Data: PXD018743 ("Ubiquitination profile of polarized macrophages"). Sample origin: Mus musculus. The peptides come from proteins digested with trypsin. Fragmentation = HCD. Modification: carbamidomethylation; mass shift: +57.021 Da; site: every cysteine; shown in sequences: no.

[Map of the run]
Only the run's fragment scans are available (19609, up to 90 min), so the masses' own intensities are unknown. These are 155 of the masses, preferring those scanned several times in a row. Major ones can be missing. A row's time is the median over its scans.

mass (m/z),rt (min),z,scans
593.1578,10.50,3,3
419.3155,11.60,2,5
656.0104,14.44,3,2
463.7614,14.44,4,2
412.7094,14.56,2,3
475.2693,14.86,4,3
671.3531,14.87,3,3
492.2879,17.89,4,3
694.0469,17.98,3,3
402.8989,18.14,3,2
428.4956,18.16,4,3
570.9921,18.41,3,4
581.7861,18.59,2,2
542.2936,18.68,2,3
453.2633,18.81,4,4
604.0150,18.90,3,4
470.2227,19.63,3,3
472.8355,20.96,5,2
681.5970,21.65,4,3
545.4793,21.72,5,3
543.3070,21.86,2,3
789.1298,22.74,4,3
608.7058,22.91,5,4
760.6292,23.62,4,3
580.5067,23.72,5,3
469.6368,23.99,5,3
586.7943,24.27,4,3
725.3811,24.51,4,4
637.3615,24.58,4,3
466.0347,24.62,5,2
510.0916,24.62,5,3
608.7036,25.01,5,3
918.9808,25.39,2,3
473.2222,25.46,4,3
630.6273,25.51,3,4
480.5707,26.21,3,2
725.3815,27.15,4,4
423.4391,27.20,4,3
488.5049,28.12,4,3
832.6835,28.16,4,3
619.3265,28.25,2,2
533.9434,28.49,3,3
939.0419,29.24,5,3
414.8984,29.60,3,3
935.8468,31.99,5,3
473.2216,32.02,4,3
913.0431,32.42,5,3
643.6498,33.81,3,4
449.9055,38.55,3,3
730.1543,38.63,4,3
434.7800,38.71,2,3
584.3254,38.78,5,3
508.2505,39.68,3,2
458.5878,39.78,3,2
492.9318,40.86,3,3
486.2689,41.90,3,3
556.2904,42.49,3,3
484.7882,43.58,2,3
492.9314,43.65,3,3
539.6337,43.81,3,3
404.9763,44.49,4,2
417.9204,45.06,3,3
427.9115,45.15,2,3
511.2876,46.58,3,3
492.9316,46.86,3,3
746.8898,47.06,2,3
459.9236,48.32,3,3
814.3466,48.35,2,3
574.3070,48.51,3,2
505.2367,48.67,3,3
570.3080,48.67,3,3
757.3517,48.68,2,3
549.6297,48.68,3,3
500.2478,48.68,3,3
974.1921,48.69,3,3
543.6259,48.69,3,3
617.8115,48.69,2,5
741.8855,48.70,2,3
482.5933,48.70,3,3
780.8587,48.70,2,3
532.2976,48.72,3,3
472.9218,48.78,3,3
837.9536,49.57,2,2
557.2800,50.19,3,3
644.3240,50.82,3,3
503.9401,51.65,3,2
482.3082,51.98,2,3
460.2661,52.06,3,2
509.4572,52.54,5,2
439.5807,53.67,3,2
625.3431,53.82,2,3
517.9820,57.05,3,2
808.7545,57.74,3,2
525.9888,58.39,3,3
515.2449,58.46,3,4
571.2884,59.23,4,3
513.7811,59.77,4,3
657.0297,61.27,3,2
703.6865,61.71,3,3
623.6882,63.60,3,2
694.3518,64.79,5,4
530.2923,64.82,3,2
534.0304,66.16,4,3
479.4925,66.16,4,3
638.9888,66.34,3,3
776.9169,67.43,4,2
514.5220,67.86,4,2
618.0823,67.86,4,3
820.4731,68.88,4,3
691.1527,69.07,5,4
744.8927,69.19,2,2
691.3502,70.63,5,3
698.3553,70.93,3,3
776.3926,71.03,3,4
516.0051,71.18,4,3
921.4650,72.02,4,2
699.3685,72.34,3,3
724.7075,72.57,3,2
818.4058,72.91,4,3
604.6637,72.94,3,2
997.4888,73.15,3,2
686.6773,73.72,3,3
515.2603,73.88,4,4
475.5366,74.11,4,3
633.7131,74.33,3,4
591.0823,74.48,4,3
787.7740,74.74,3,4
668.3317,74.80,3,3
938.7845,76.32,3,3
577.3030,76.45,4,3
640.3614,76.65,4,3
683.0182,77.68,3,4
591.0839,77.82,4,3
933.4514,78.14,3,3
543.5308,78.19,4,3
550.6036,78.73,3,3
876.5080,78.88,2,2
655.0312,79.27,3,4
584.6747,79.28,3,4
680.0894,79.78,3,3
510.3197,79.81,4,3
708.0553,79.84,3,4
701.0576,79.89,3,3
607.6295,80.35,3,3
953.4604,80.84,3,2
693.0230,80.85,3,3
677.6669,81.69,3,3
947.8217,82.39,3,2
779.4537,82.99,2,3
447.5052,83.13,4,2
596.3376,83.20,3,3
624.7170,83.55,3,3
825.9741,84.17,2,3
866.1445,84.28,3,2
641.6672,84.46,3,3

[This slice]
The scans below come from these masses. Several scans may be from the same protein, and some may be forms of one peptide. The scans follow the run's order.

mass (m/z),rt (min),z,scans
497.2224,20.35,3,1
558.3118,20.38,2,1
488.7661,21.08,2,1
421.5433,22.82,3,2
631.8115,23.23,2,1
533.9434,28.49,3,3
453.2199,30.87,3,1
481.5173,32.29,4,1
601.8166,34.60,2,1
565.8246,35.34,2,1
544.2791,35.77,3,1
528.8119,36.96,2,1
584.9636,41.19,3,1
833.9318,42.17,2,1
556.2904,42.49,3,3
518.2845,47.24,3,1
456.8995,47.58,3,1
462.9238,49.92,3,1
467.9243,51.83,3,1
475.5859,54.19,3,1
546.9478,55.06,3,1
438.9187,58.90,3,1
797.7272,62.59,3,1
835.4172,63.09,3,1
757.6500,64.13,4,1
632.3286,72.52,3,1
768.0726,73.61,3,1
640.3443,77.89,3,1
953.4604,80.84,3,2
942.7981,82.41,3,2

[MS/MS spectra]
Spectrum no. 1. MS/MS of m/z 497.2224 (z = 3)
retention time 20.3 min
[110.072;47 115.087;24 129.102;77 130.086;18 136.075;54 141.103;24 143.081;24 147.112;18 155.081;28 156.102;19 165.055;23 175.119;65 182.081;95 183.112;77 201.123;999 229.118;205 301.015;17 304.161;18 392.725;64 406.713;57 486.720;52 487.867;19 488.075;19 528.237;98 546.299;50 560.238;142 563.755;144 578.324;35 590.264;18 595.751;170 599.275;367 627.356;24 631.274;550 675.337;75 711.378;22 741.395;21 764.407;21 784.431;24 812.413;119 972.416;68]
Identified fragments:
* 110.07 = H immonium
* 115.09 = AA-CO internal
* 143.08 = AA internal
* 175.12 = y1+
* 201.12 = a2+
* 229.12 = b2+
* 304.16 = y2+
* 486.72 = y6++
* 528.24 = y7-CH4SO++
* 546.30 = y3+
* 560.24 = y7++
* 563.76 = y8-CH4SO++
* 595.75 = y8++
* 599.28 = y9-CH4SO++
* 631.27 = y9++
* 675.34 = y4+
Putative peptide: DLAAM[+15.9949]CHEK[+114.0429]ER
Chance of being right: 99%
Protein: HAUS augmin-like complex subunit 8 (Haus8, Q99L00)

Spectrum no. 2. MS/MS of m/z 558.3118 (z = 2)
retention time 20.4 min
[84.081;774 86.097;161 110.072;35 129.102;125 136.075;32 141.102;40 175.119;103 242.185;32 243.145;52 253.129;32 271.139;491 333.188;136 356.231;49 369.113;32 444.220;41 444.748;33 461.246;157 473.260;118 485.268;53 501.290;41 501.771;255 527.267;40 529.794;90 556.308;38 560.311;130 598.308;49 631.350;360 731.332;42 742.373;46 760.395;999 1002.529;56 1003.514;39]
Identified fragments:
* 86.10 = L/I immonium
* 175.12 = y1+
* 333.19 = y3+
* 356.23 = b2+
* 444.22 = y4-NH3+
* 461.25 = y4+
* 485.27 = b3+
* 501.77 = y8++
* 556.31 = b4+
* 560.31 = y5+
* 631.35 = y6+
* 742.37 = y7-H2O+
* 760.40 = y7+
* 1002.53 = y8+
Putative peptide: LK[+114.0429]EAVQGTR
Chance of being right: 99%
Protein: 3'-5' exoribonuclease HELZ2 (Helz2, E9QAM5)

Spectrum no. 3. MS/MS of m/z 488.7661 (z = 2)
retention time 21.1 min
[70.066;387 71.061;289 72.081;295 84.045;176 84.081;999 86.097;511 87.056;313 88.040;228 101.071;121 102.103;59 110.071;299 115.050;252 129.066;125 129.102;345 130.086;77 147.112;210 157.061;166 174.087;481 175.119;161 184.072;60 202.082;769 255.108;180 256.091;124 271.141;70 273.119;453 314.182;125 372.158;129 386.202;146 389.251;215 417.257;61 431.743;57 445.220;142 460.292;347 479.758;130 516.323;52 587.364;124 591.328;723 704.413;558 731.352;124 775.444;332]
Identified fragments:
* 84.08 = K-NH3 immonium
* 86.10 = L/I immonium
* 87.06 = a1+
* 129.10 = y1-H2O+
* 130.09 = y1-NH3+
* 147.11 = y1+
* 174.09 = a2+
* 184.07 = b2-H2O+
* 202.08 = b2+
* 255.11 = b3-H2O+
* 256.09 = b3-NH3+
* 273.12 = b3+
* 314.18 = AK[+114.0429] internal
* 386.20 = b4+
* 389.25 = y2+
* 431.74 = y7++
* 445.22 = MAK[+114.0429] internal
* 460.29 = y3+
* 479.76 = prec-H2O++
* 591.33 = y4+
* 704.41 = y5+
* 775.44 = y6+
Putative peptide: NSALMAK[+114.0429]K
Chance of being right: 99%
Protein: Pleiotropic regulator 1 (Plrg1, Q922V4)

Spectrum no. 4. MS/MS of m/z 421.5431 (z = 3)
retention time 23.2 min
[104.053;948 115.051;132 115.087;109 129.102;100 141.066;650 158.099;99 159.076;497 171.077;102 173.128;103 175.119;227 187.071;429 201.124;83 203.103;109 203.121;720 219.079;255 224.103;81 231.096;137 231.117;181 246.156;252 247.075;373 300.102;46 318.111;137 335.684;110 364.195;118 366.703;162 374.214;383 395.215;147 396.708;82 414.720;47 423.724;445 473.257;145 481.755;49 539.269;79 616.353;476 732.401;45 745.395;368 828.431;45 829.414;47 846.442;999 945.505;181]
Identified fragments:
* 104.05 = M immonium
* 159.08 = a2+
* 173.13 = VT-CO internal
* 175.12 = y1+
* 187.07 = b2+
* 201.12 = VT internal
* 203.10 = TE-CO internal
* 203.12 = MV-CO internal
* 219.08 = DM-CO internal
* 231.10 = TE internal
* 231.12 = MV internal
* 246.16 = y2+
* 247.08 = DM internal
* 300.10 = b3-H2O+
* 318.11 = b3+
* 364.20 = y5-H2O++
* 374.21 = y3+
* 414.72 = y6-H2O++
* 423.72 = y6++
* 473.26 = y7++
* 616.35 = y4+
* 745.40 = y5+
* 828.43 = y6-H2O+
* 829.41 = y6-NH3+
* 846.44 = y6+
* 945.51 = y7+
Putative peptide: ADMVTEK[+114.0429]QAR
Chance of being right: 99%
Protein: Signal transducer and transcription activator 6 (Stat6, P52633)

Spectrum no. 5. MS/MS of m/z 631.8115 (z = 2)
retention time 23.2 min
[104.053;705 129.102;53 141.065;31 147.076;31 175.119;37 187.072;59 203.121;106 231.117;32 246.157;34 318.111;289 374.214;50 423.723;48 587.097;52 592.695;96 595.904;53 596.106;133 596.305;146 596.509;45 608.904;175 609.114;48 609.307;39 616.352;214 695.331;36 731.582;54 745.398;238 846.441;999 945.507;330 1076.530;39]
The same neutral mass as scan 4, in a different charge state and at about the same time. The peaks in common include scan 4's y1+, y2+, y3+, y4+, y5+, y6+, y6++ and y7+.
Identified fragments:
* 104.05 = M immonium
* 175.12 = y1+
* 187.07 = b2+
* 203.12 = MV-CO internal
* 231.12 = MV internal
* 246.16 = y2+
* 318.11 = b3+
* 374.21 = y3+
* 423.72 = y6++
* 616.35 = y4+
* 745.40 = y5+
* 846.44 = y6+
* 945.51 = y7+
Putative peptide: ADMVTEK[+114.0429]QAR
Chance of being right: 99%
Protein: Signal transducer and transcription activator 6 (Stat6, P52633)

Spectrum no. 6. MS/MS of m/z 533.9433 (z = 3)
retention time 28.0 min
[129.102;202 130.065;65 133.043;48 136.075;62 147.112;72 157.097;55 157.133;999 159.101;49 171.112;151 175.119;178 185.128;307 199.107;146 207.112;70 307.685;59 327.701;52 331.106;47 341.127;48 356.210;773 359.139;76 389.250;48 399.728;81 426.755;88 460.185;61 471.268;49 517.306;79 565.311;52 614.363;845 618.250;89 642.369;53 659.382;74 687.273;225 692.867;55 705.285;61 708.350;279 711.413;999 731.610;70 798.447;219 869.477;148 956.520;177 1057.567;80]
Identified fragments:
* 129.10 = y1-H2O+
* 133.04 = C(cam) immonium
* 147.11 = y1+
* 157.13 = a2+
* 171.11 = PT-CO internal
* 185.13 = b2+
* 199.11 = PT internal
* 307.69 = y4++
* 341.13 = PTC-H2O internal
* 356.21 = y5++
* 359.14 = PTC internal
* 389.25 = y2+
* 399.73 = y6++
* 460.19 = PTCT internal
* 517.31 = y3+
* 565.31 = PPQK[+114.0429] internal
* 614.36 = y4+
* 618.25 = PTCTSA internal
* 708.35 = y12++
* 711.41 = y5+
* 798.45 = y6+
* 869.48 = y7+
* 956.52 = y8+
* 1057.57 = y9+
Putative peptide: ALPTCTSASPPQK[+114.0429]K
Chance of being right: 99%
Protein: Cellular tumor antigen p53 (Tp53, P02340)

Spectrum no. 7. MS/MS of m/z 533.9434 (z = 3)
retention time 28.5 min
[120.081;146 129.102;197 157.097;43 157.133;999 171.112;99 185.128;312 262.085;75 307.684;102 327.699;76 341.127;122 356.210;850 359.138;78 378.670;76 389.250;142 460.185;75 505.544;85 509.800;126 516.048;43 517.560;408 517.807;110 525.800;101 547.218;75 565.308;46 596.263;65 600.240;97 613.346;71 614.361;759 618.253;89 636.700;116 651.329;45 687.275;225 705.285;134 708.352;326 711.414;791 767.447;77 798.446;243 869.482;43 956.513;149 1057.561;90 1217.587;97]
The same precursor as scan 6 and at about the same time. Shared peaks include scan 6's y4++, y5+, y5++, y6+, y7+, y8+, y9+ and y12++.
Identified fragments:
* 129.10 = y1-H2O+
* 157.13 = a2+
* 185.13 = b2+
* 262.09 = TC internal
* 307.68 = y4++
* 341.13 = PTC-H2O internal
* 356.21 = y5++
* 359.14 = PTC internal
* 389.25 = y2+
* 460.19 = PTCT internal
* 547.22 = PTCTS internal
* 565.31 = PPQK[+114.0429] internal
* 614.36 = y4+
* 618.25 = PTCTSA internal
* 708.35 = y12++
* 711.41 = y5+
* 798.45 = y6+
* 869.48 = y7+
* 956.51 = y8+
* 1057.56 = y9+
* 1217.59 = y10+
Putative peptide: ALPTCTSASPPQK[+114.0429]K
Chance of being right: 98%
Protein: Cellular tumor antigen p53 (Tp53, P02340)

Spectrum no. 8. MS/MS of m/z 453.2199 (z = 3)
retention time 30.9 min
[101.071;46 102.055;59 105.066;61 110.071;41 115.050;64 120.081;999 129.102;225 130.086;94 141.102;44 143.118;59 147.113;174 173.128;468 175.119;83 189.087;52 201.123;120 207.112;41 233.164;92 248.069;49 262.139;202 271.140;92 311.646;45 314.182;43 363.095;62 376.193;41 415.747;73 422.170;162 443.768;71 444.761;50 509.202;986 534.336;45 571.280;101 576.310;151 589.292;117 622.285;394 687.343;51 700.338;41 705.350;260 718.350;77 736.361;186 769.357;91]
Identified fragments:
* 120.08 = F immonium
* 129.10 = y1-H2O+
* 130.09 = y1-NH3+
* 147.11 = y1+
* 173.13 = IS-CO internal
* 189.09 = ST internal
* 201.12 = IS internal
* 248.07 = SC internal
* 262.14 = y2+
* 311.65 = y5++
* 314.18 = b2+
* 363.10 = SCD internal
* 422.17 = y3+
* 509.20 = y4+
* 571.28 = b5-H2O+
* 589.29 = b5+
* 622.29 = y5+
* 718.35 = b6-H2O+
* 736.36 = b6+
* 769.36 = y6+
Putative peptide: AK[+114.0429]STSFISCDK
Chance of being right: 99%
Protein: HAUS augmin-like complex subunit 8 (Haus8, Q99L00)

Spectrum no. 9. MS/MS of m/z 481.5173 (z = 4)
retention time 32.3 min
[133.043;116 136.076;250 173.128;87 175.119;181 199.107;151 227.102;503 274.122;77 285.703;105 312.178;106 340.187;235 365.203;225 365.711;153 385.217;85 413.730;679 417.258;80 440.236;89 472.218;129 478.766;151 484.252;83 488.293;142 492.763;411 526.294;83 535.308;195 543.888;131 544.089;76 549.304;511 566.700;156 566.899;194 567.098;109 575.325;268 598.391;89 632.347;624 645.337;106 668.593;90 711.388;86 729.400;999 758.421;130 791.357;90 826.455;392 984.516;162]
Identified fragments:
* 133.04 = C(cam) immonium
* 175.12 = y1+
* 199.11 = PE-CO internal
* 227.10 = PE internal
* 274.12 = LC internal
* 340.19 = PEL internal
* 365.20 = y6++
* 413.73 = y7++
* 417.26 = y2+
* 484.25 = b8-NH3++
* 488.29 = y3+
* 492.76 = b8++
* 549.30 = b9++
* 575.33 = y4+
* 598.39 = b5+
* 632.35 = y5+
* 711.39 = y6-H2O+
* 729.40 = y6+
* 758.42 = b6+
* 826.46 = y7+
* 984.52 = b8+
Putative peptide: KKEVLCPELPPGSAK[+114.0429]R
Chance of being right: 99%
Protein: Cellular tumor antigen p53 (Tp53, P02340)

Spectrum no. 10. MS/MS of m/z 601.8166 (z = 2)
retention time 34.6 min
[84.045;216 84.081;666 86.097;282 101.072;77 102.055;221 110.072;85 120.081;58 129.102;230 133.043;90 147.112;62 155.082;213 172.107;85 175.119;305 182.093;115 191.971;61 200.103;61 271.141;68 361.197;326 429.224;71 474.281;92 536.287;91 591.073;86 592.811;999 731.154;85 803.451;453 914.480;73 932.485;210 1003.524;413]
Identified fragments:
* 84.05 = E-H2O immonium
* 86.10 = L/I immonium
* 101.07 = a1+
* 102.06 = E immonium
* 172.11 = a2+
* 175.12 = y1+
* 182.09 = b2-H2O+
* 200.10 = b2+
* 271.14 = b3+
* 361.20 = y2+
* 474.28 = y3+
* 592.81 = prec-H2O++
* 803.45 = y5+
* 914.48 = y6-H2O+
* 932.49 = y6+
* 1003.52 = y7+
Putative peptide: QAAESK[+114.0429]IWR
Chance of being right: 99%
Protein: 3'-5' exoribonuclease HELZ2 (Helz2, E9QAM5)

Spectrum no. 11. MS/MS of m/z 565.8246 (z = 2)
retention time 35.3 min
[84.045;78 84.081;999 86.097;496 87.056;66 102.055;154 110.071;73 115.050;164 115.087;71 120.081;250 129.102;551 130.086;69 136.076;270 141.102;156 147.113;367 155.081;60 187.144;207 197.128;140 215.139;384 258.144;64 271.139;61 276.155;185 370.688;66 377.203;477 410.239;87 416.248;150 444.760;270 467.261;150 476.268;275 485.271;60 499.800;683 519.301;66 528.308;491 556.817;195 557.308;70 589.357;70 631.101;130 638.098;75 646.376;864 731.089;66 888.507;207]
Identified fragments:
* 84.05 = E-H2O immonium
* 84.08 = K-NH3 immonium
* 86.10 = L/I immonium
* 102.06 = a1+
* 129.10 = y1-H2O+
* 130.09 = y1-NH3+
* 147.11 = y1+
* 215.14 = a2+
* 258.14 = y2-H2O+
* 276.16 = y2+
* 377.20 = y3+
* 444.76 = y7++
* 467.26 = b3-H2O+
* 476.27 = y4+
* 485.27 = b3+
* 556.82 = prec-H2O++
* 557.31 = prec-NH3++
* 589.36 = y5+
* 646.38 = y6+
* 888.51 = y7+
Putative peptide: ELK[+114.0429]GLVTEK
Chance of being right: 99%
Protein: HAUS augmin-like complex subunit 8 (Haus8, Q99L00)

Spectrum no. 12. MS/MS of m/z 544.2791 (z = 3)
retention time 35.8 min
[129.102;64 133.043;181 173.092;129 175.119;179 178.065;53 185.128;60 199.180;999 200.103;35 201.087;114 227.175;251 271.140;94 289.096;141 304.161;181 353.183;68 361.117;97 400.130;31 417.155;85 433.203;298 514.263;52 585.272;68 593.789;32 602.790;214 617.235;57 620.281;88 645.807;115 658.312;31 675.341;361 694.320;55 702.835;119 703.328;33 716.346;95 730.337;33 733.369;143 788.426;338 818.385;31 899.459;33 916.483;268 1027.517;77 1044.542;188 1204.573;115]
Identified fragments:
* 133.04 = C(cam) immonium
* 173.09 = AE-CO internal
* 175.12 = y1+
* 185.13 = IA internal
* 199.18 = a2+
* 201.09 = AE internal
* 227.18 = b2+
* 289.10 = CQ internal
* 304.16 = y2+
* 361.12 = AEC internal
* 417.16 = CQQ internal
* 433.20 = y3+
* 514.26 = y7-NH3++
* 593.79 = y8-H2O++
* 602.79 = y8++
* 658.31 = y4-NH3+
* 675.34 = y4+
* 694.32 = y10-NH3++
* 702.84 = y10++
* 788.43 = y5+
* 899.46 = y6-NH3+
* 916.48 = y6+
* 1027.52 = y7-NH3+
* 1044.54 = y7+
* 1204.57 = y8+
Putative peptide: LIAECQQLK[+114.0429]EER
Chance of being right: 99%
Protein: Serine/threonine-protein kinase SIK3 (Sik3, Q6P4S6)

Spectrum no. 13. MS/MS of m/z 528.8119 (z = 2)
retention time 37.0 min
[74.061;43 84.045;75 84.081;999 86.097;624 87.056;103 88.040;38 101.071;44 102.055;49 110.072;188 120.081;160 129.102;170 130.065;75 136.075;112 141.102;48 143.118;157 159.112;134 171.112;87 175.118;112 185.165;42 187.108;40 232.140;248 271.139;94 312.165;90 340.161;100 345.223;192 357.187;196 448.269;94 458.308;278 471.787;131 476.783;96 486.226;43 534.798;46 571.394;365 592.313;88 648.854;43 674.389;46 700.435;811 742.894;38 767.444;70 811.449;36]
Identified fragments:
* 84.05 = E-H2O immonium
* 86.10 = L/I immonium
* 87.06 = a1+
* 102.06 = E immonium
* 143.12 = LG-CO internal
* 171.11 = LG internal
* 175.12 = y1+
* 232.14 = y2+
* 340.16 = b2-NH3+
* 345.22 = y3+
* 357.19 = b2+
* 458.31 = y4+
* 471.79 = y7++
* 486.23 = b3+
* 571.39 = y5+
* 700.44 = y6+
Putative peptide: NK[+114.0429]EILLGR
Chance of being right: 99%
Protein: Signal transducer and transcription activator 6 (Stat6, P52633)

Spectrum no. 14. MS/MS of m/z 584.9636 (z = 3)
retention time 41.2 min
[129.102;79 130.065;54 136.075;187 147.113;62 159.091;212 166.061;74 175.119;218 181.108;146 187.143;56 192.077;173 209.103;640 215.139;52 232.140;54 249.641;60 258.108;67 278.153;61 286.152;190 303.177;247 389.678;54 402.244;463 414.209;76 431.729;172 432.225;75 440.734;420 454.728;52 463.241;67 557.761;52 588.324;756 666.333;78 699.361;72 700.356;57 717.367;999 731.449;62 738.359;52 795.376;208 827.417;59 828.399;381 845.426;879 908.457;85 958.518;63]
Identified fragments:
* 159.09 = W immonium
* 175.12 = y1+
* 181.11 = a2+
* 209.10 = b2+
* 258.11 = QE internal
* 286.15 = y2-NH3+
* 303.18 = y2+
* 389.68 = b6-NH3++
* 402.24 = y3+
* 414.21 = y6-H2O++
* 454.73 = b7++
* 588.32 = y4+
* 666.33 = b5+
* 699.36 = y5-H2O+
* 717.37 = y5+
* 795.38 = b6+
* 827.42 = y6-H2O+
* 828.40 = y6-NH3+
* 845.43 = y6+
* 908.46 = b7+
Putative peptide: AHSK[+114.0429]QELQEWVQR
Chance of being right: 99%
Protein: 3'-5' exoribonuclease HELZ2 (Helz2, E9QAM5)

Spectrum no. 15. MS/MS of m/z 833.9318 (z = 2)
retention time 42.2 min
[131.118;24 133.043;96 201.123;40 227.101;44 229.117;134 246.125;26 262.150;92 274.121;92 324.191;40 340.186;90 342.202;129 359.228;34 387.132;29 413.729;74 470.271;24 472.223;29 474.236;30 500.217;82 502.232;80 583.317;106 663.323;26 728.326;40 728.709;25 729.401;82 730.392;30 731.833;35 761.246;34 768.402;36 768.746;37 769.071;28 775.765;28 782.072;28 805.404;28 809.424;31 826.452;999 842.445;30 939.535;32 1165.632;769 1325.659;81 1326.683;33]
Compared with scan 9, the neutral mass is about 256.19 Da lighter. Shared peaks include scan 9's y6+, y7+ and y7++. Moved by the same mass: scan 9's b5+ to 342.20 (b3+ here), b6+ to 502.23 (b4+ here), b8+ to 728.33 (b6+ here).
Identified fragments:
* 133.04 = C(cam) immonium
* 201.12 = a2+
* 227.10 = PE internal
* 229.12 = b2+
* 246.13 = LC-CO internal
* 274.12 = LC internal
* 324.19 = b3-H2O+
* 340.19 = PEL internal
* 342.20 = b3+
* 387.13 = CPE internal
* 413.73 = y7++
* 470.27 = y8++
* 474.24 = a4+
* 500.22 = LCPE internal
* 502.23 = b4+
* 583.32 = y10++
* 728.33 = b6+
* 729.40 = y6+
* 809.42 = y7-NH3+
* 826.45 = y7+
* 939.54 = y8+
* 1165.63 = y10+
* 1325.66 = y11+
Putative peptide: EVLCPELPPGSAK[+114.0429]R
Chance of being right: 90%
Protein: Cellular tumor antigen p53 (Tp53, P02340)

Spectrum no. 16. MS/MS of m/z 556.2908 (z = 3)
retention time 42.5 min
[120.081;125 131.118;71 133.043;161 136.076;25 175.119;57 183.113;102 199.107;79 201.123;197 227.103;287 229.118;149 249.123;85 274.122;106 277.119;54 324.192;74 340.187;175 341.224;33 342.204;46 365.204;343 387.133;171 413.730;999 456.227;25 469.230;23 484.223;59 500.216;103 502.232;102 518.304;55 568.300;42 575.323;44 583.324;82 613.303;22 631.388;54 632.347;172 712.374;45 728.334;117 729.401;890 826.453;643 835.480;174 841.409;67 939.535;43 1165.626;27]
The same neutral mass as scan 15, in a different charge state and at about the same time. The peaks in common include that scan's b4+, b6+, y6+, y7+, y7++, y8+, y10+ and y10++.
Identified fragments:
* 133.04 = C(cam) immonium
* 175.12 = y1+
* 199.11 = PE-CO internal
* 201.12 = a2+
* 227.10 = PE internal
* 229.12 = b2+
* 274.12 = LC internal
* 324.19 = b3-H2O+
* 340.19 = PEL internal
* 342.20 = b3+
* 365.20 = y6++
* 387.13 = CPE internal
* 413.73 = y7++
* 484.22 = b4-H2O+
* 500.22 = LCPE internal
* 502.23 = b4+
* 575.32 = y4+
* 583.32 = y10++
* 632.35 = y5+
* 712.37 = y6-NH3+
* 728.33 = b6+
* 729.40 = y6+
* 826.45 = y7+
* 841.41 = b7+
* 939.54 = y8+
* 1165.63 = y10+
Putative peptide: EVLCPELPPGSAK[+114.0429]R
Chance of being right: 99%
Protein: Cellular tumor antigen p53 (Tp53, P02340)

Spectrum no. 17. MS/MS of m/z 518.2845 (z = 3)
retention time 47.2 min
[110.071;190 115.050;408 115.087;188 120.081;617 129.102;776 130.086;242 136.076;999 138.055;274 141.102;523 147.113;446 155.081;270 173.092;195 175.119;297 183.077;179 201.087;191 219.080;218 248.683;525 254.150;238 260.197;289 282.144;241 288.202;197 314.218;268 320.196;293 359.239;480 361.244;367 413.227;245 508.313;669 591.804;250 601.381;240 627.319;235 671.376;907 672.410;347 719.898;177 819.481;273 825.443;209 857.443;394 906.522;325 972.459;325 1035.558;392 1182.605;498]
Identified fragments:
* 120.08 = F immonium
* 129.10 = y1-H2O+
* 130.09 = y1-NH3+
* 136.08 = Y immonium
* 147.11 = y1+
* 260.20 = y2+
* 361.24 = y3+
* 508.31 = y4+
* 591.80 = y10++
* 671.38 = y5+
* 857.44 = y7+
* 972.46 = y8+
* 1182.61 = y10+
Putative peptide: K[+114.0429]KPLDGEYFTLK
Chance of being right: 65%
Next best: KK[+114.0429]PLDGEYFTLK [30%]
The fragments leave the site open.
Protein: Cellular tumor antigen p53 (Tp53, P02340)

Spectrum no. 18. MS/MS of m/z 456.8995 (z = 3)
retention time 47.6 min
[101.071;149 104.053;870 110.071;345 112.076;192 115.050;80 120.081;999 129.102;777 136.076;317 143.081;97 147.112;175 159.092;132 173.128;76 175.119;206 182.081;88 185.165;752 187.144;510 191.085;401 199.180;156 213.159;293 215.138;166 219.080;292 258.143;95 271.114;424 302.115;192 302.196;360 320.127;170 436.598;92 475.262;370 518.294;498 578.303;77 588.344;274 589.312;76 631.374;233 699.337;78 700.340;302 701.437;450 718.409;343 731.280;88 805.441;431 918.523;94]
Identified fragments:
* 104.05 = M immonium
* 129.10 = y1-H2O+
* 147.11 = y1+
* 191.09 = a2+
* 219.08 = b2+
* 258.14 = y2-H2O+
* 302.12 = SMT-H2O internal
* 320.13 = SMT internal
* 518.29 = y3+
* 631.37 = y4+
* 718.41 = y5+
* 805.44 = y6+
* 918.52 = y7+
Putative peptide: MSMTLSSLK[+114.0429]EK
Chance of being right: 98%
Protein: Cytosolic phospholipase A2 (Pla2g4a, P47713)

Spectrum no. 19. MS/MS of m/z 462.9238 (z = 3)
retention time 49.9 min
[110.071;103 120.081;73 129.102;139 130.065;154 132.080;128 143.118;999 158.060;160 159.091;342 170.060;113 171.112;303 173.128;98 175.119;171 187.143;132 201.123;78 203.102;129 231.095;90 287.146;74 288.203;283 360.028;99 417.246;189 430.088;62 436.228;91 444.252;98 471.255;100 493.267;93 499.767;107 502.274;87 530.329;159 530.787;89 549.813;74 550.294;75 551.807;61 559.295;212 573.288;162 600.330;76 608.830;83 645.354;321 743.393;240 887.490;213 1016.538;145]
Identified fragments:
* 143.12 = a2+
* 171.11 = b2+
* 173.13 = VT-CO internal
* 175.12 = y1+
* 201.12 = VT internal
* 203.10 = TE-CO internal
* 231.10 = TE internal
* 288.20 = y2+
* 417.25 = y3+
* 444.25 = y6++
* 471.26 = K[+114.0429]DL internal
* 499.77 = y7-H2O++
* 530.33 = y4+
* 559.30 = y8++
* 608.83 = y9++
* 645.35 = y5+
* 887.49 = y6+
* 1016.54 = y7+
Putative peptide: GLVTEK[+114.0429]DLELR
Chance of being right: 99%
Protein: HAUS augmin-like complex subunit 8 (Haus8, Q99L00)

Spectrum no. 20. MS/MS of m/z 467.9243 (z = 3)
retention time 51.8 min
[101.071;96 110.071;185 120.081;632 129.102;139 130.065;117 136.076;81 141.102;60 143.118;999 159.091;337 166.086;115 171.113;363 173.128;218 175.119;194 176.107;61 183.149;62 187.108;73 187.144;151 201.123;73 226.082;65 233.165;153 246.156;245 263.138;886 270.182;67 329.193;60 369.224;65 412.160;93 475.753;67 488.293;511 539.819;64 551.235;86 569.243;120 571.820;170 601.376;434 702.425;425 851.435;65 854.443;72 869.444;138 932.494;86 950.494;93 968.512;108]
Identified fragments:
* 101.07 = a1+
* 159.09 = W immonium
* 175.12 = y1+
* 226.08 = b2-NH3+
* 246.16 = y2+
* 412.16 = b3-NH3+
* 488.29 = y3+
* 569.24 = b5-H2O+
* 571.82 = y9-NH3++
* 601.38 = y4+
* 702.43 = y5+
Putative peptide: QNWASLTLK[+114.0429]AR
Chance of being right: 99%
Protein: 3'-5' exoribonuclease HELZ2 (Helz2, E9QAM5)

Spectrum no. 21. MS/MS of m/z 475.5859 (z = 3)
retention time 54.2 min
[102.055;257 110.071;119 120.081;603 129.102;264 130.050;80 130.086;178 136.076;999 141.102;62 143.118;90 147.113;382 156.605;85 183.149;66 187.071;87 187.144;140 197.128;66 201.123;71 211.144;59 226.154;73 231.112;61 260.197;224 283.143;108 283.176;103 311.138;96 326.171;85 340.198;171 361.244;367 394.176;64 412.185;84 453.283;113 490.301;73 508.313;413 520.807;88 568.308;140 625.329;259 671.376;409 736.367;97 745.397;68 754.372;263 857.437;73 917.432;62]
Identified fragments:
* 102.06 = E immonium
* 120.08 = F immonium
* 129.10 = y1-H2O+
* 130.09 = y1-NH3+
* 136.08 = Y immonium
* 147.11 = y1+
* 183.15 = PL-CO internal
* 187.07 = GE internal
* 211.14 = PL internal
* 260.20 = y2+
* 283.14 = YF-CO internal
* 311.14 = YF internal
* 326.17 = PLD internal
* 340.20 = b2+
* 361.24 = y3+
* 394.18 = YFT-H2O internal
* 412.19 = YFT internal
* 453.28 = b3+
* 490.30 = y4-H2O+
* 508.31 = y4+
* 568.31 = b4+
* 625.33 = b5+
* 671.38 = y5+
* 736.37 = b6-H2O+
* 754.37 = b6+
* 857.44 = y7+
* 917.43 = b7+
Putative peptide: K[+114.0429]PLDGEYFTLK
Chance of being right: 99%
Protein: Cellular tumor antigen p53 (Tp53, P02340)

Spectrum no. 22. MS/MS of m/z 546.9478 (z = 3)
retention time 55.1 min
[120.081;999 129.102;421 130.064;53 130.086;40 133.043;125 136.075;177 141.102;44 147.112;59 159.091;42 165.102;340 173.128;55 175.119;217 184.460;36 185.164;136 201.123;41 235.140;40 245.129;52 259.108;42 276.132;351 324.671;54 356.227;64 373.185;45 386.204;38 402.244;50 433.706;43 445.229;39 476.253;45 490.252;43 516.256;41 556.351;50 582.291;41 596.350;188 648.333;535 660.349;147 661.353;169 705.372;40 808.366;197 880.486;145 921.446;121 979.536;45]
Identified fragments:
* 120.08 = F immonium
* 129.10 = y1-H2O+
* 130.09 = y1-NH3+
* 133.04 = C(cam) immonium
* 147.11 = y1+
* 173.13 = VT-CO internal
* 201.12 = VT internal
* 245.13 = PF internal
* 259.11 = b2-NH3+
* 276.13 = b2+
* 324.67 = y5++
* 356.23 = K[+114.0429]L internal
* 373.19 = PFQ internal
* 386.20 = y3-H2O+
* 476.25 = b4+
* 516.26 = K[+114.0429]LC internal
* 582.29 = y8++
* 648.33 = y5+
* 808.37 = y6+
* 921.45 = y7+
Putative peptide: FQVTK[+114.0429]LCPFQEK
Chance of being right: 99%
Protein: General transcription factor IIH subunit 1 (Gtf2h1, Q9DBA9)

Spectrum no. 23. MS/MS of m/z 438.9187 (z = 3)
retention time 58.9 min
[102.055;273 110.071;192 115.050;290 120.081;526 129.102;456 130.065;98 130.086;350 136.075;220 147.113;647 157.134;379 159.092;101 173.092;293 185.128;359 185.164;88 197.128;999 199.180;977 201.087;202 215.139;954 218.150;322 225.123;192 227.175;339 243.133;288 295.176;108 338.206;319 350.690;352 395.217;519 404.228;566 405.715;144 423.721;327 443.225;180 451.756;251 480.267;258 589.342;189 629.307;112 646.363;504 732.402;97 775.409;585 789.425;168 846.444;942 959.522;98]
Identified fragments:
* 102.06 = a1+
* 129.10 = y1-H2O+
* 130.09 = y1-NH3+
* 147.11 = y1+
* 157.13 = LA-CO internal
* 159.09 = W immonium
* 173.09 = AE-CO internal
* 185.13 = LA internal
* 199.18 = LL-CO internal
* 201.09 = AE internal
* 215.14 = a2+
* 218.15 = y2+
* 225.12 = b2-H2O+
* 227.18 = LL internal
* 243.13 = b2+
* 338.21 = b3-H2O+
* 404.23 = y3+
* 423.72 = y6++
* 443.23 = AEK[+114.0429] internal
* 480.27 = y7++
* 629.31 = AEK[+114.0429]W internal
* 646.36 = y4+
* 775.41 = y5+
* 846.44 = y6+
* 959.52 = y7+
Putative peptide: ELLLAEK[+114.0429]WAK
Chance of being right: 99%
Protein: Cytosolic phospholipase A2 (Pla2g4a, P47713)

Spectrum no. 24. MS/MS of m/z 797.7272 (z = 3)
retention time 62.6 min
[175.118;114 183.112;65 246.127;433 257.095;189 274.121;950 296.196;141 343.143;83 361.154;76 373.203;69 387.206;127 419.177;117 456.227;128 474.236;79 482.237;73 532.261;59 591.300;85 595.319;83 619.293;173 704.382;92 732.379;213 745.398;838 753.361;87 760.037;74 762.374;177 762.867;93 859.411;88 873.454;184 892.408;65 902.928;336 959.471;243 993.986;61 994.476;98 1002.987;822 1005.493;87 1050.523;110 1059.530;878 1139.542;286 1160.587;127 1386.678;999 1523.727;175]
Identified fragments:
* 175.12 = y1+
* 246.13 = a2+
* 274.12 = b2+
* 343.14 = CLS-H2O internal
* 361.15 = CLS internal
* 373.20 = y6++
* 387.21 = b3+
* 419.18 = SGHH internal
* 456.23 = b4-H2O+
* 474.24 = b4+
* 745.40 = y6+
* 753.36 = y12-H2O++
* 762.37 = y12++
* 859.41 = y14++
* 873.45 = y7+
* 902.93 = y15++
* 959.47 = y16++
* 993.99 = y17-H2O++
* 994.48 = y17-NH3++
* 1002.99 = y17++
* 1005.49 = b9+
* 1050.52 = y18-H2O++
* 1059.53 = y8+
* 1139.54 = y19++
* 1160.59 = y9+
* 1386.68 = y11+
* 1523.73 = y12+
Putative peptide: ICLSISGHHPETWQPSWSIR
Chance of being right: 99%
Protein: Ubiquitin-conjugating enzyme E2 J1 (Ube2j1, Q9JJZ4)

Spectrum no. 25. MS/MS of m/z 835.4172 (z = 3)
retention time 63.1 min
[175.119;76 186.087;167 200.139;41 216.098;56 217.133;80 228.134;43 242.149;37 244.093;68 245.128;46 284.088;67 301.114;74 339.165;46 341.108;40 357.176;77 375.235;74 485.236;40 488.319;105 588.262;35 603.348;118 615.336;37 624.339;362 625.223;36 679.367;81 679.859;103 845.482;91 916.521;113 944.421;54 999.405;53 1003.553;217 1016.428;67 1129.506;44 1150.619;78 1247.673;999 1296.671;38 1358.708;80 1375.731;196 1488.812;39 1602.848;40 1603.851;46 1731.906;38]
Identified fragments:
* 175.12 = y1+
* 186.09 = b2+
* 200.14 = NI-CO internal
* 216.10 = SQ internal
* 217.13 = PF-CO internal
* 228.13 = NI internal
* 242.15 = QI internal
* 244.09 = QD internal
* 245.13 = PF internal
* 284.09 = b3-NH3+
* 301.11 = b3+
* 339.17 = IEN-H2O internal
* 341.11 = b4-NH3+
* 357.18 = IEN internal
* 375.24 = y3+
* 485.24 = QIEN internal
* 488.32 = y4+
* 603.35 = y5+
* 615.34 = y10-H2O++
* 624.34 = y10++
* 679.37 = y11-H2O++
* 679.86 = y11-NH3++
* 845.48 = y6+
* 916.52 = y7+
* 999.41 = b10-NH3+
* 1003.55 = y8+
* 1016.43 = b10+
* 1129.51 = b11+
* 1150.62 = y9+
* 1247.67 = y10+
* 1358.71 = y11-NH3+
* 1375.73 = y11+
* 1488.81 = y12+
* 1602.85 = y13+
* 1603.85 = y13+ isotope
* 1731.91 = y14+
Putative peptide: GQDGSSQIENIQPFSAK[+114.0429]DLSIR
Chance of being right: 99%
Protein: Signal transducer and transcription activator 6 (Stat6, P52633)

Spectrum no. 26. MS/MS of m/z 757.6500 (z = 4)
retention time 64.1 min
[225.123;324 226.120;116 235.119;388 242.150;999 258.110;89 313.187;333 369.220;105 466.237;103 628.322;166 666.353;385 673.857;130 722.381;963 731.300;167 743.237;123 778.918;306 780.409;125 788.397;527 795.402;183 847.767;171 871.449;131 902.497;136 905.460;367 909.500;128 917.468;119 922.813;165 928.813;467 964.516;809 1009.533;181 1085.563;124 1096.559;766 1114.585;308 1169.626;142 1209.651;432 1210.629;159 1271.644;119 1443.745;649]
Identified fragments:
* 225.12 = b2-NH3+
* 235.12 = PH internal
* 242.15 = b2+
* 258.11 = EQ internal
* 313.19 = b3+
* 466.24 = y3+
* 666.35 = y5+
* 673.86 = y11++
* 722.38 = y12++
* 778.92 = y13++
* 795.40 = y6+
* 847.77 = y22+++
* 871.45 = y23+++
* 928.81 = y25+++
* 964.52 = y17++
* 1009.53 = y8+
* 1085.56 = y18++
* 1096.56 = y9+
* 1169.63 = y20-NH3++
* 1209.65 = y10+
* 1271.64 = b24-H2O++
* 1443.75 = y12+
Putative peptide: LQATAGEQGK[+114.0429]GNSILPHISTLESIYQR as its M+2 isotope
Chance of being right: 98%
Protein: Signal transducer and transcription activator 6 (Stat6, P52633)

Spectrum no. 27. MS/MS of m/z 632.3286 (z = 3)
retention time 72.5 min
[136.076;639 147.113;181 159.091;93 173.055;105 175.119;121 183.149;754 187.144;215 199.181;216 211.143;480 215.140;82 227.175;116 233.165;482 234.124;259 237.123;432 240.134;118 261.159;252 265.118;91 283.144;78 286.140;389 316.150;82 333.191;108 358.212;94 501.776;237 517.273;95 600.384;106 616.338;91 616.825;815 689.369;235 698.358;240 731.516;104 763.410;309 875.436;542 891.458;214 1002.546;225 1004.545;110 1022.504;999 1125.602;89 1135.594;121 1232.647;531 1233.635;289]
Identified fragments:
* 136.08 = Y immonium
* 147.11 = y1+
* 159.09 = W immonium
* 173.06 = b2+
* 183.15 = PL-CO internal
* 187.14 = LT-CO internal
* 199.18 = LL-CO internal
* 211.14 = PL internal
* 215.14 = LT internal
* 227.18 = LL internal
* 237.12 = TY-CO internal
* 265.12 = TY internal
* 286.14 = b3+
* 333.19 = y2+
* 358.21 = PLF internal
* 616.83 = y9++
* 689.37 = y4+
* 698.36 = y10++
* 875.44 = y6+
* 1022.50 = y7+
* 1135.59 = y8+
* 1232.65 = y9+
Putative peptide: GDLLTYPLFGENK[+114.0429]WK
Chance of being right: 98%
Protein: 3'-5' exoribonuclease HELZ2 (Helz2, E9QAM5)
Apparently also in the isolation window: LFLQFVTGSPR (2+), giving y1+ 175.12, b2+ 261.16, y5+ 517.27, y6+ 616.34, y7+ 763.41, y9+ 1004.55

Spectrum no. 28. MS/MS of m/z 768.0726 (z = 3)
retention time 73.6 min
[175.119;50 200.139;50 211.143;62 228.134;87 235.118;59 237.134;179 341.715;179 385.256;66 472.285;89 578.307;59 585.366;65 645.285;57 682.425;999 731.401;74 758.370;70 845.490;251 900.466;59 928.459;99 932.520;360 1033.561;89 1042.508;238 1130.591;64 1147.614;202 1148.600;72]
Identified fragments:
* 175.12 = y1+
* 211.14 = PL internal
* 228.13 = y4-NH3++
* 237.13 = b2+
* 341.72 = y6++
* 385.26 = y3+
* 472.29 = y4+
* 578.31 = b10++
* 585.37 = y5+
* 645.29 = b5+
* 682.43 = y6+
* 758.37 = b6+
* 845.49 = y7+
* 928.46 = b8+
* 932.52 = y8+
* 1033.56 = y9+
* 1042.51 = b9+
* 1130.59 = y10-NH3+
* 1147.61 = y10+
Putative peptide: VHNFM[+15.9949]LGLNLNTSYPLSPLR
Chance of being right: 99%
Protein: Cytosolic phospholipase A2 (Pla2g4a, P47713)

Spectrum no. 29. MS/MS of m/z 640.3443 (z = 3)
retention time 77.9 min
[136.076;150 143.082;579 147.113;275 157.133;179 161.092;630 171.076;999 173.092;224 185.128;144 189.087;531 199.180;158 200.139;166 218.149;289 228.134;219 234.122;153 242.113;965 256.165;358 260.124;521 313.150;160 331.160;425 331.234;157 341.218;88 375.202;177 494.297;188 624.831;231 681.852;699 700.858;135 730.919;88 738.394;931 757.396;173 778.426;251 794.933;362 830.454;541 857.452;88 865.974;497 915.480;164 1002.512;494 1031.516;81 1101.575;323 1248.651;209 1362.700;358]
Identified fragments:
* 136.08 = Y immonium
* 143.08 = AA internal
* 147.11 = y1+
* 157.13 = AI-CO internal
* 161.09 = a2+
* 171.08 = b2-H2O+
* 173.09 = TA internal
* 185.13 = AI internal
* 189.09 = b2+
* 200.14 = y2-H2O+
* 218.15 = y2+
* 228.13 = IN internal
* 242.11 = b3-H2O+
* 256.17 = AAI internal
* 260.12 = b3+
* 313.15 = b4-H2O+
* 331.16 = b4+
* 331.23 = y3+
* 341.22 = IIN internal
* 375.20 = INF internal
* 494.30 = y4+
* 624.83 = y10++
* 681.85 = y11++
* 738.39 = y12++
* 778.43 = y6+
* 794.93 = y13++
* 830.45 = y14++
* 857.45 = y15-NH3++
* 865.97 = y15++
* 915.48 = y7+
* 1002.51 = y8+
* 1101.58 = y9+
* 1248.65 = y10+
* 1362.70 = y11+
Putative peptide: STAAIINFVSHHFYLAK
Chance of being right: 99%
Protein: 3'-5' exoribonuclease HELZ2 (Helz2, E9QAM5)

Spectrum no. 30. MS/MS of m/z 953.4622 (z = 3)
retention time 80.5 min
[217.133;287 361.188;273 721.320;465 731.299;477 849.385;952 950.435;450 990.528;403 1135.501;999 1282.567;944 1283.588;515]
Identified fragments:
* 721.32 = y6+
* 849.39 = y8+
* 950.44 = y9+
* 990.53 = b9+
* 1135.50 = y11+
* 1282.57 = y12+
Putative peptide: SGPFGQLFRPDNFIFGQTGAGNNW[+31.9898]AK
Chance of being right: 35%
Protein: Tubulin beta-6 chain (Tubb6, Q922F4), if the peptide is right

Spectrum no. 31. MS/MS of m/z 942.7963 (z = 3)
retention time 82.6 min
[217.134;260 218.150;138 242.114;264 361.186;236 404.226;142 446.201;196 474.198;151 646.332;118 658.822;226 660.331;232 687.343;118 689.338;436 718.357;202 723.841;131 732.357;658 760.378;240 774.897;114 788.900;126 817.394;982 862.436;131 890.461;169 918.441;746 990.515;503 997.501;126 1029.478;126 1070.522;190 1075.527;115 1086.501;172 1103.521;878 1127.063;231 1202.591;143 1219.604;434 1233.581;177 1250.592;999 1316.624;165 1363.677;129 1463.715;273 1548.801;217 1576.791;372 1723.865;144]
Identified fragments:
* 218.15 = y2+
* 242.11 = b3+
* 404.23 = y3+
* 446.20 = b5+
* 474.20 = PDNF internal
* 658.82 = b12++
* 687.34 = b7+
* 689.34 = y6+
* 723.84 = b13-NH3++
* 732.36 = b13++
* 760.38 = y7+
* 788.90 = b14++
* 817.39 = y8+
* 862.44 = b15++
* 918.44 = y9+
* 990.52 = b9+
* 1029.48 = y10-NH3+
* 1070.52 = y19++
* 1086.50 = y11-NH3+
* 1103.52 = y11+
* 1127.06 = y20++
* 1202.59 = b11+
* 1219.60 = y22++
* 1250.59 = y12+
* 1363.68 = y13+
* 1463.72 = b13+
* 1548.80 = a14+
* 1576.79 = b14+
* 1723.87 = b15+
Putative peptide: SGPFGQLFRPDNFIFGQTGAGNNWAK
Chance of being right: 99%
Protein: Tubulin beta-6 chain (Tubb6, Q922F4)

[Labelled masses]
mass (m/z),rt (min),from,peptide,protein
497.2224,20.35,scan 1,DLAAM[+15.9949]CHEK[+114.0429]ER,Haus8
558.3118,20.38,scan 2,LK[+114.0429]EAVQGTR,Helz2
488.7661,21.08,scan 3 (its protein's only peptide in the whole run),NSALMAK[+114.0429]K,Plrg1 (rests on one peptide)
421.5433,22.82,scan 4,ADMVTEK[+114.0429]QAR,Stat6
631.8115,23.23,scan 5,ADMVTEK[+114.0429]QAR,Stat6
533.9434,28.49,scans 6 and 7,ALPTCTSASPPQK[+114.0429]K,Tp53
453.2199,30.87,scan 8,AK[+114.0429]STSFISCDK,Haus8
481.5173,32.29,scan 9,KKEVLCPELPPGSAK[+114.0429]R,Tp53
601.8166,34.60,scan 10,QAAESK[+114.0429]IWR,Helz2
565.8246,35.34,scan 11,ELK[+114.0429]GLVTEK,Haus8
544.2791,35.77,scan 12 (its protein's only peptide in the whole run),LIAECQQLK[+114.0429]EER,Sik3 (rests on one peptide)
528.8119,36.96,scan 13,NK[+114.0429]EILLGR,Stat6
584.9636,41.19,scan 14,AHSK[+114.0429]QELQEWVQR,Helz2
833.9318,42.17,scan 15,EVLCPELPPGSAK[+114.0429]R,Tp53
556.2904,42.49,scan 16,EVLCPELPPGSAK[+114.0429]R,Tp53
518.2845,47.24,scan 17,K[+114.0429]KPLDGEYFTLK (site uncertain),Tp53
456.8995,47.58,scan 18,MSMTLSSLK[+114.0429]EK,Pla2g4a
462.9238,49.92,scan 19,GLVTEK[+114.0429]DLELR,Haus8
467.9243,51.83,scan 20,QNWASLTLK[+114.0429]AR,Helz2
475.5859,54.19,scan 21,K[+114.0429]PLDGEYFTLK,Tp53
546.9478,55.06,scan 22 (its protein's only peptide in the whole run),FQVTK[+114.0429]LCPFQEK,Gtf2h1 (rests on one peptide)
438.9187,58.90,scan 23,ELLLAEK[+114.0429]WAK,Pla2g4a
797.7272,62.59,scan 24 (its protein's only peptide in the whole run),ICLSISGHHPETWQPSWSIR,Ube2j1 (rests on one peptide)
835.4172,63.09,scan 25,GQDGSSQIENIQPFSAK[+114.0429]DLSIR,Stat6
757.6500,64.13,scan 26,LQATAGEQGK[+114.0429]GNSILPHISTLESIYQR as its M+2 isotope,Stat6
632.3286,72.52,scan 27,GDLLTYPLFGENK[+114.0429]WK,Helz2
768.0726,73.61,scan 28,VHNFM[+15.9949]LGLNLNTSYPLSPLR,Pla2g4a
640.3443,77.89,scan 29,STAAIINFVSHHFYLAK,Helz2
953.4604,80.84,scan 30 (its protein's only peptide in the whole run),SGPFGQLFRPDNFIFGQTGAGNNW[+31.9898]AK (only a guess),"Tubb6, if the peptide is right (rests on one peptide)"
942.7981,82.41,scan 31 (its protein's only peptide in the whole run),SGPFGQLFRPDNFIFGQTGAGNNWAK,Tubb6 (rests on one peptide)

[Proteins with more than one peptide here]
- Scans 1, 8, 11 and 19: 4 peptides of HAUS augmin-like complex subunit 8 (Haus8, Q99L00). These scans cover residues 121-131, 177-187 and 310-323 of its 373 residues.
- Scans 2, 10, 14, 20, 27 and 29: 6 peptides of 3'-5' exoribonuclease HELZ2 (Helz2, E9QAM5). These scans cover residues 66-74, 132-140, 261-275, 353-365, 991-1007 and 1205-1215 of its 2947 residues.
- Scans 4, 5, 13, 25 and 26: 4 peptides of Signal transducer and transcription activator 6 (Stat6, P52633). These scans cover residues 64-90, 313-322, 503-510 and 579-600 of its 837 residues.
- Scans 6, 7, 9, 15, 16, 17 and 21: 5 peptides of Cellular tumor antigen p53 (Tp53, P02340). These scans cover residues 288-328 of its 390 residues.
- Scans 18, 23 and 28: 3 peptides of Cytosolic phospholipase A2 (Pla2g4a, P47713). These scans cover residues 308-318, 489-508 and 588-597 of its 748 residues.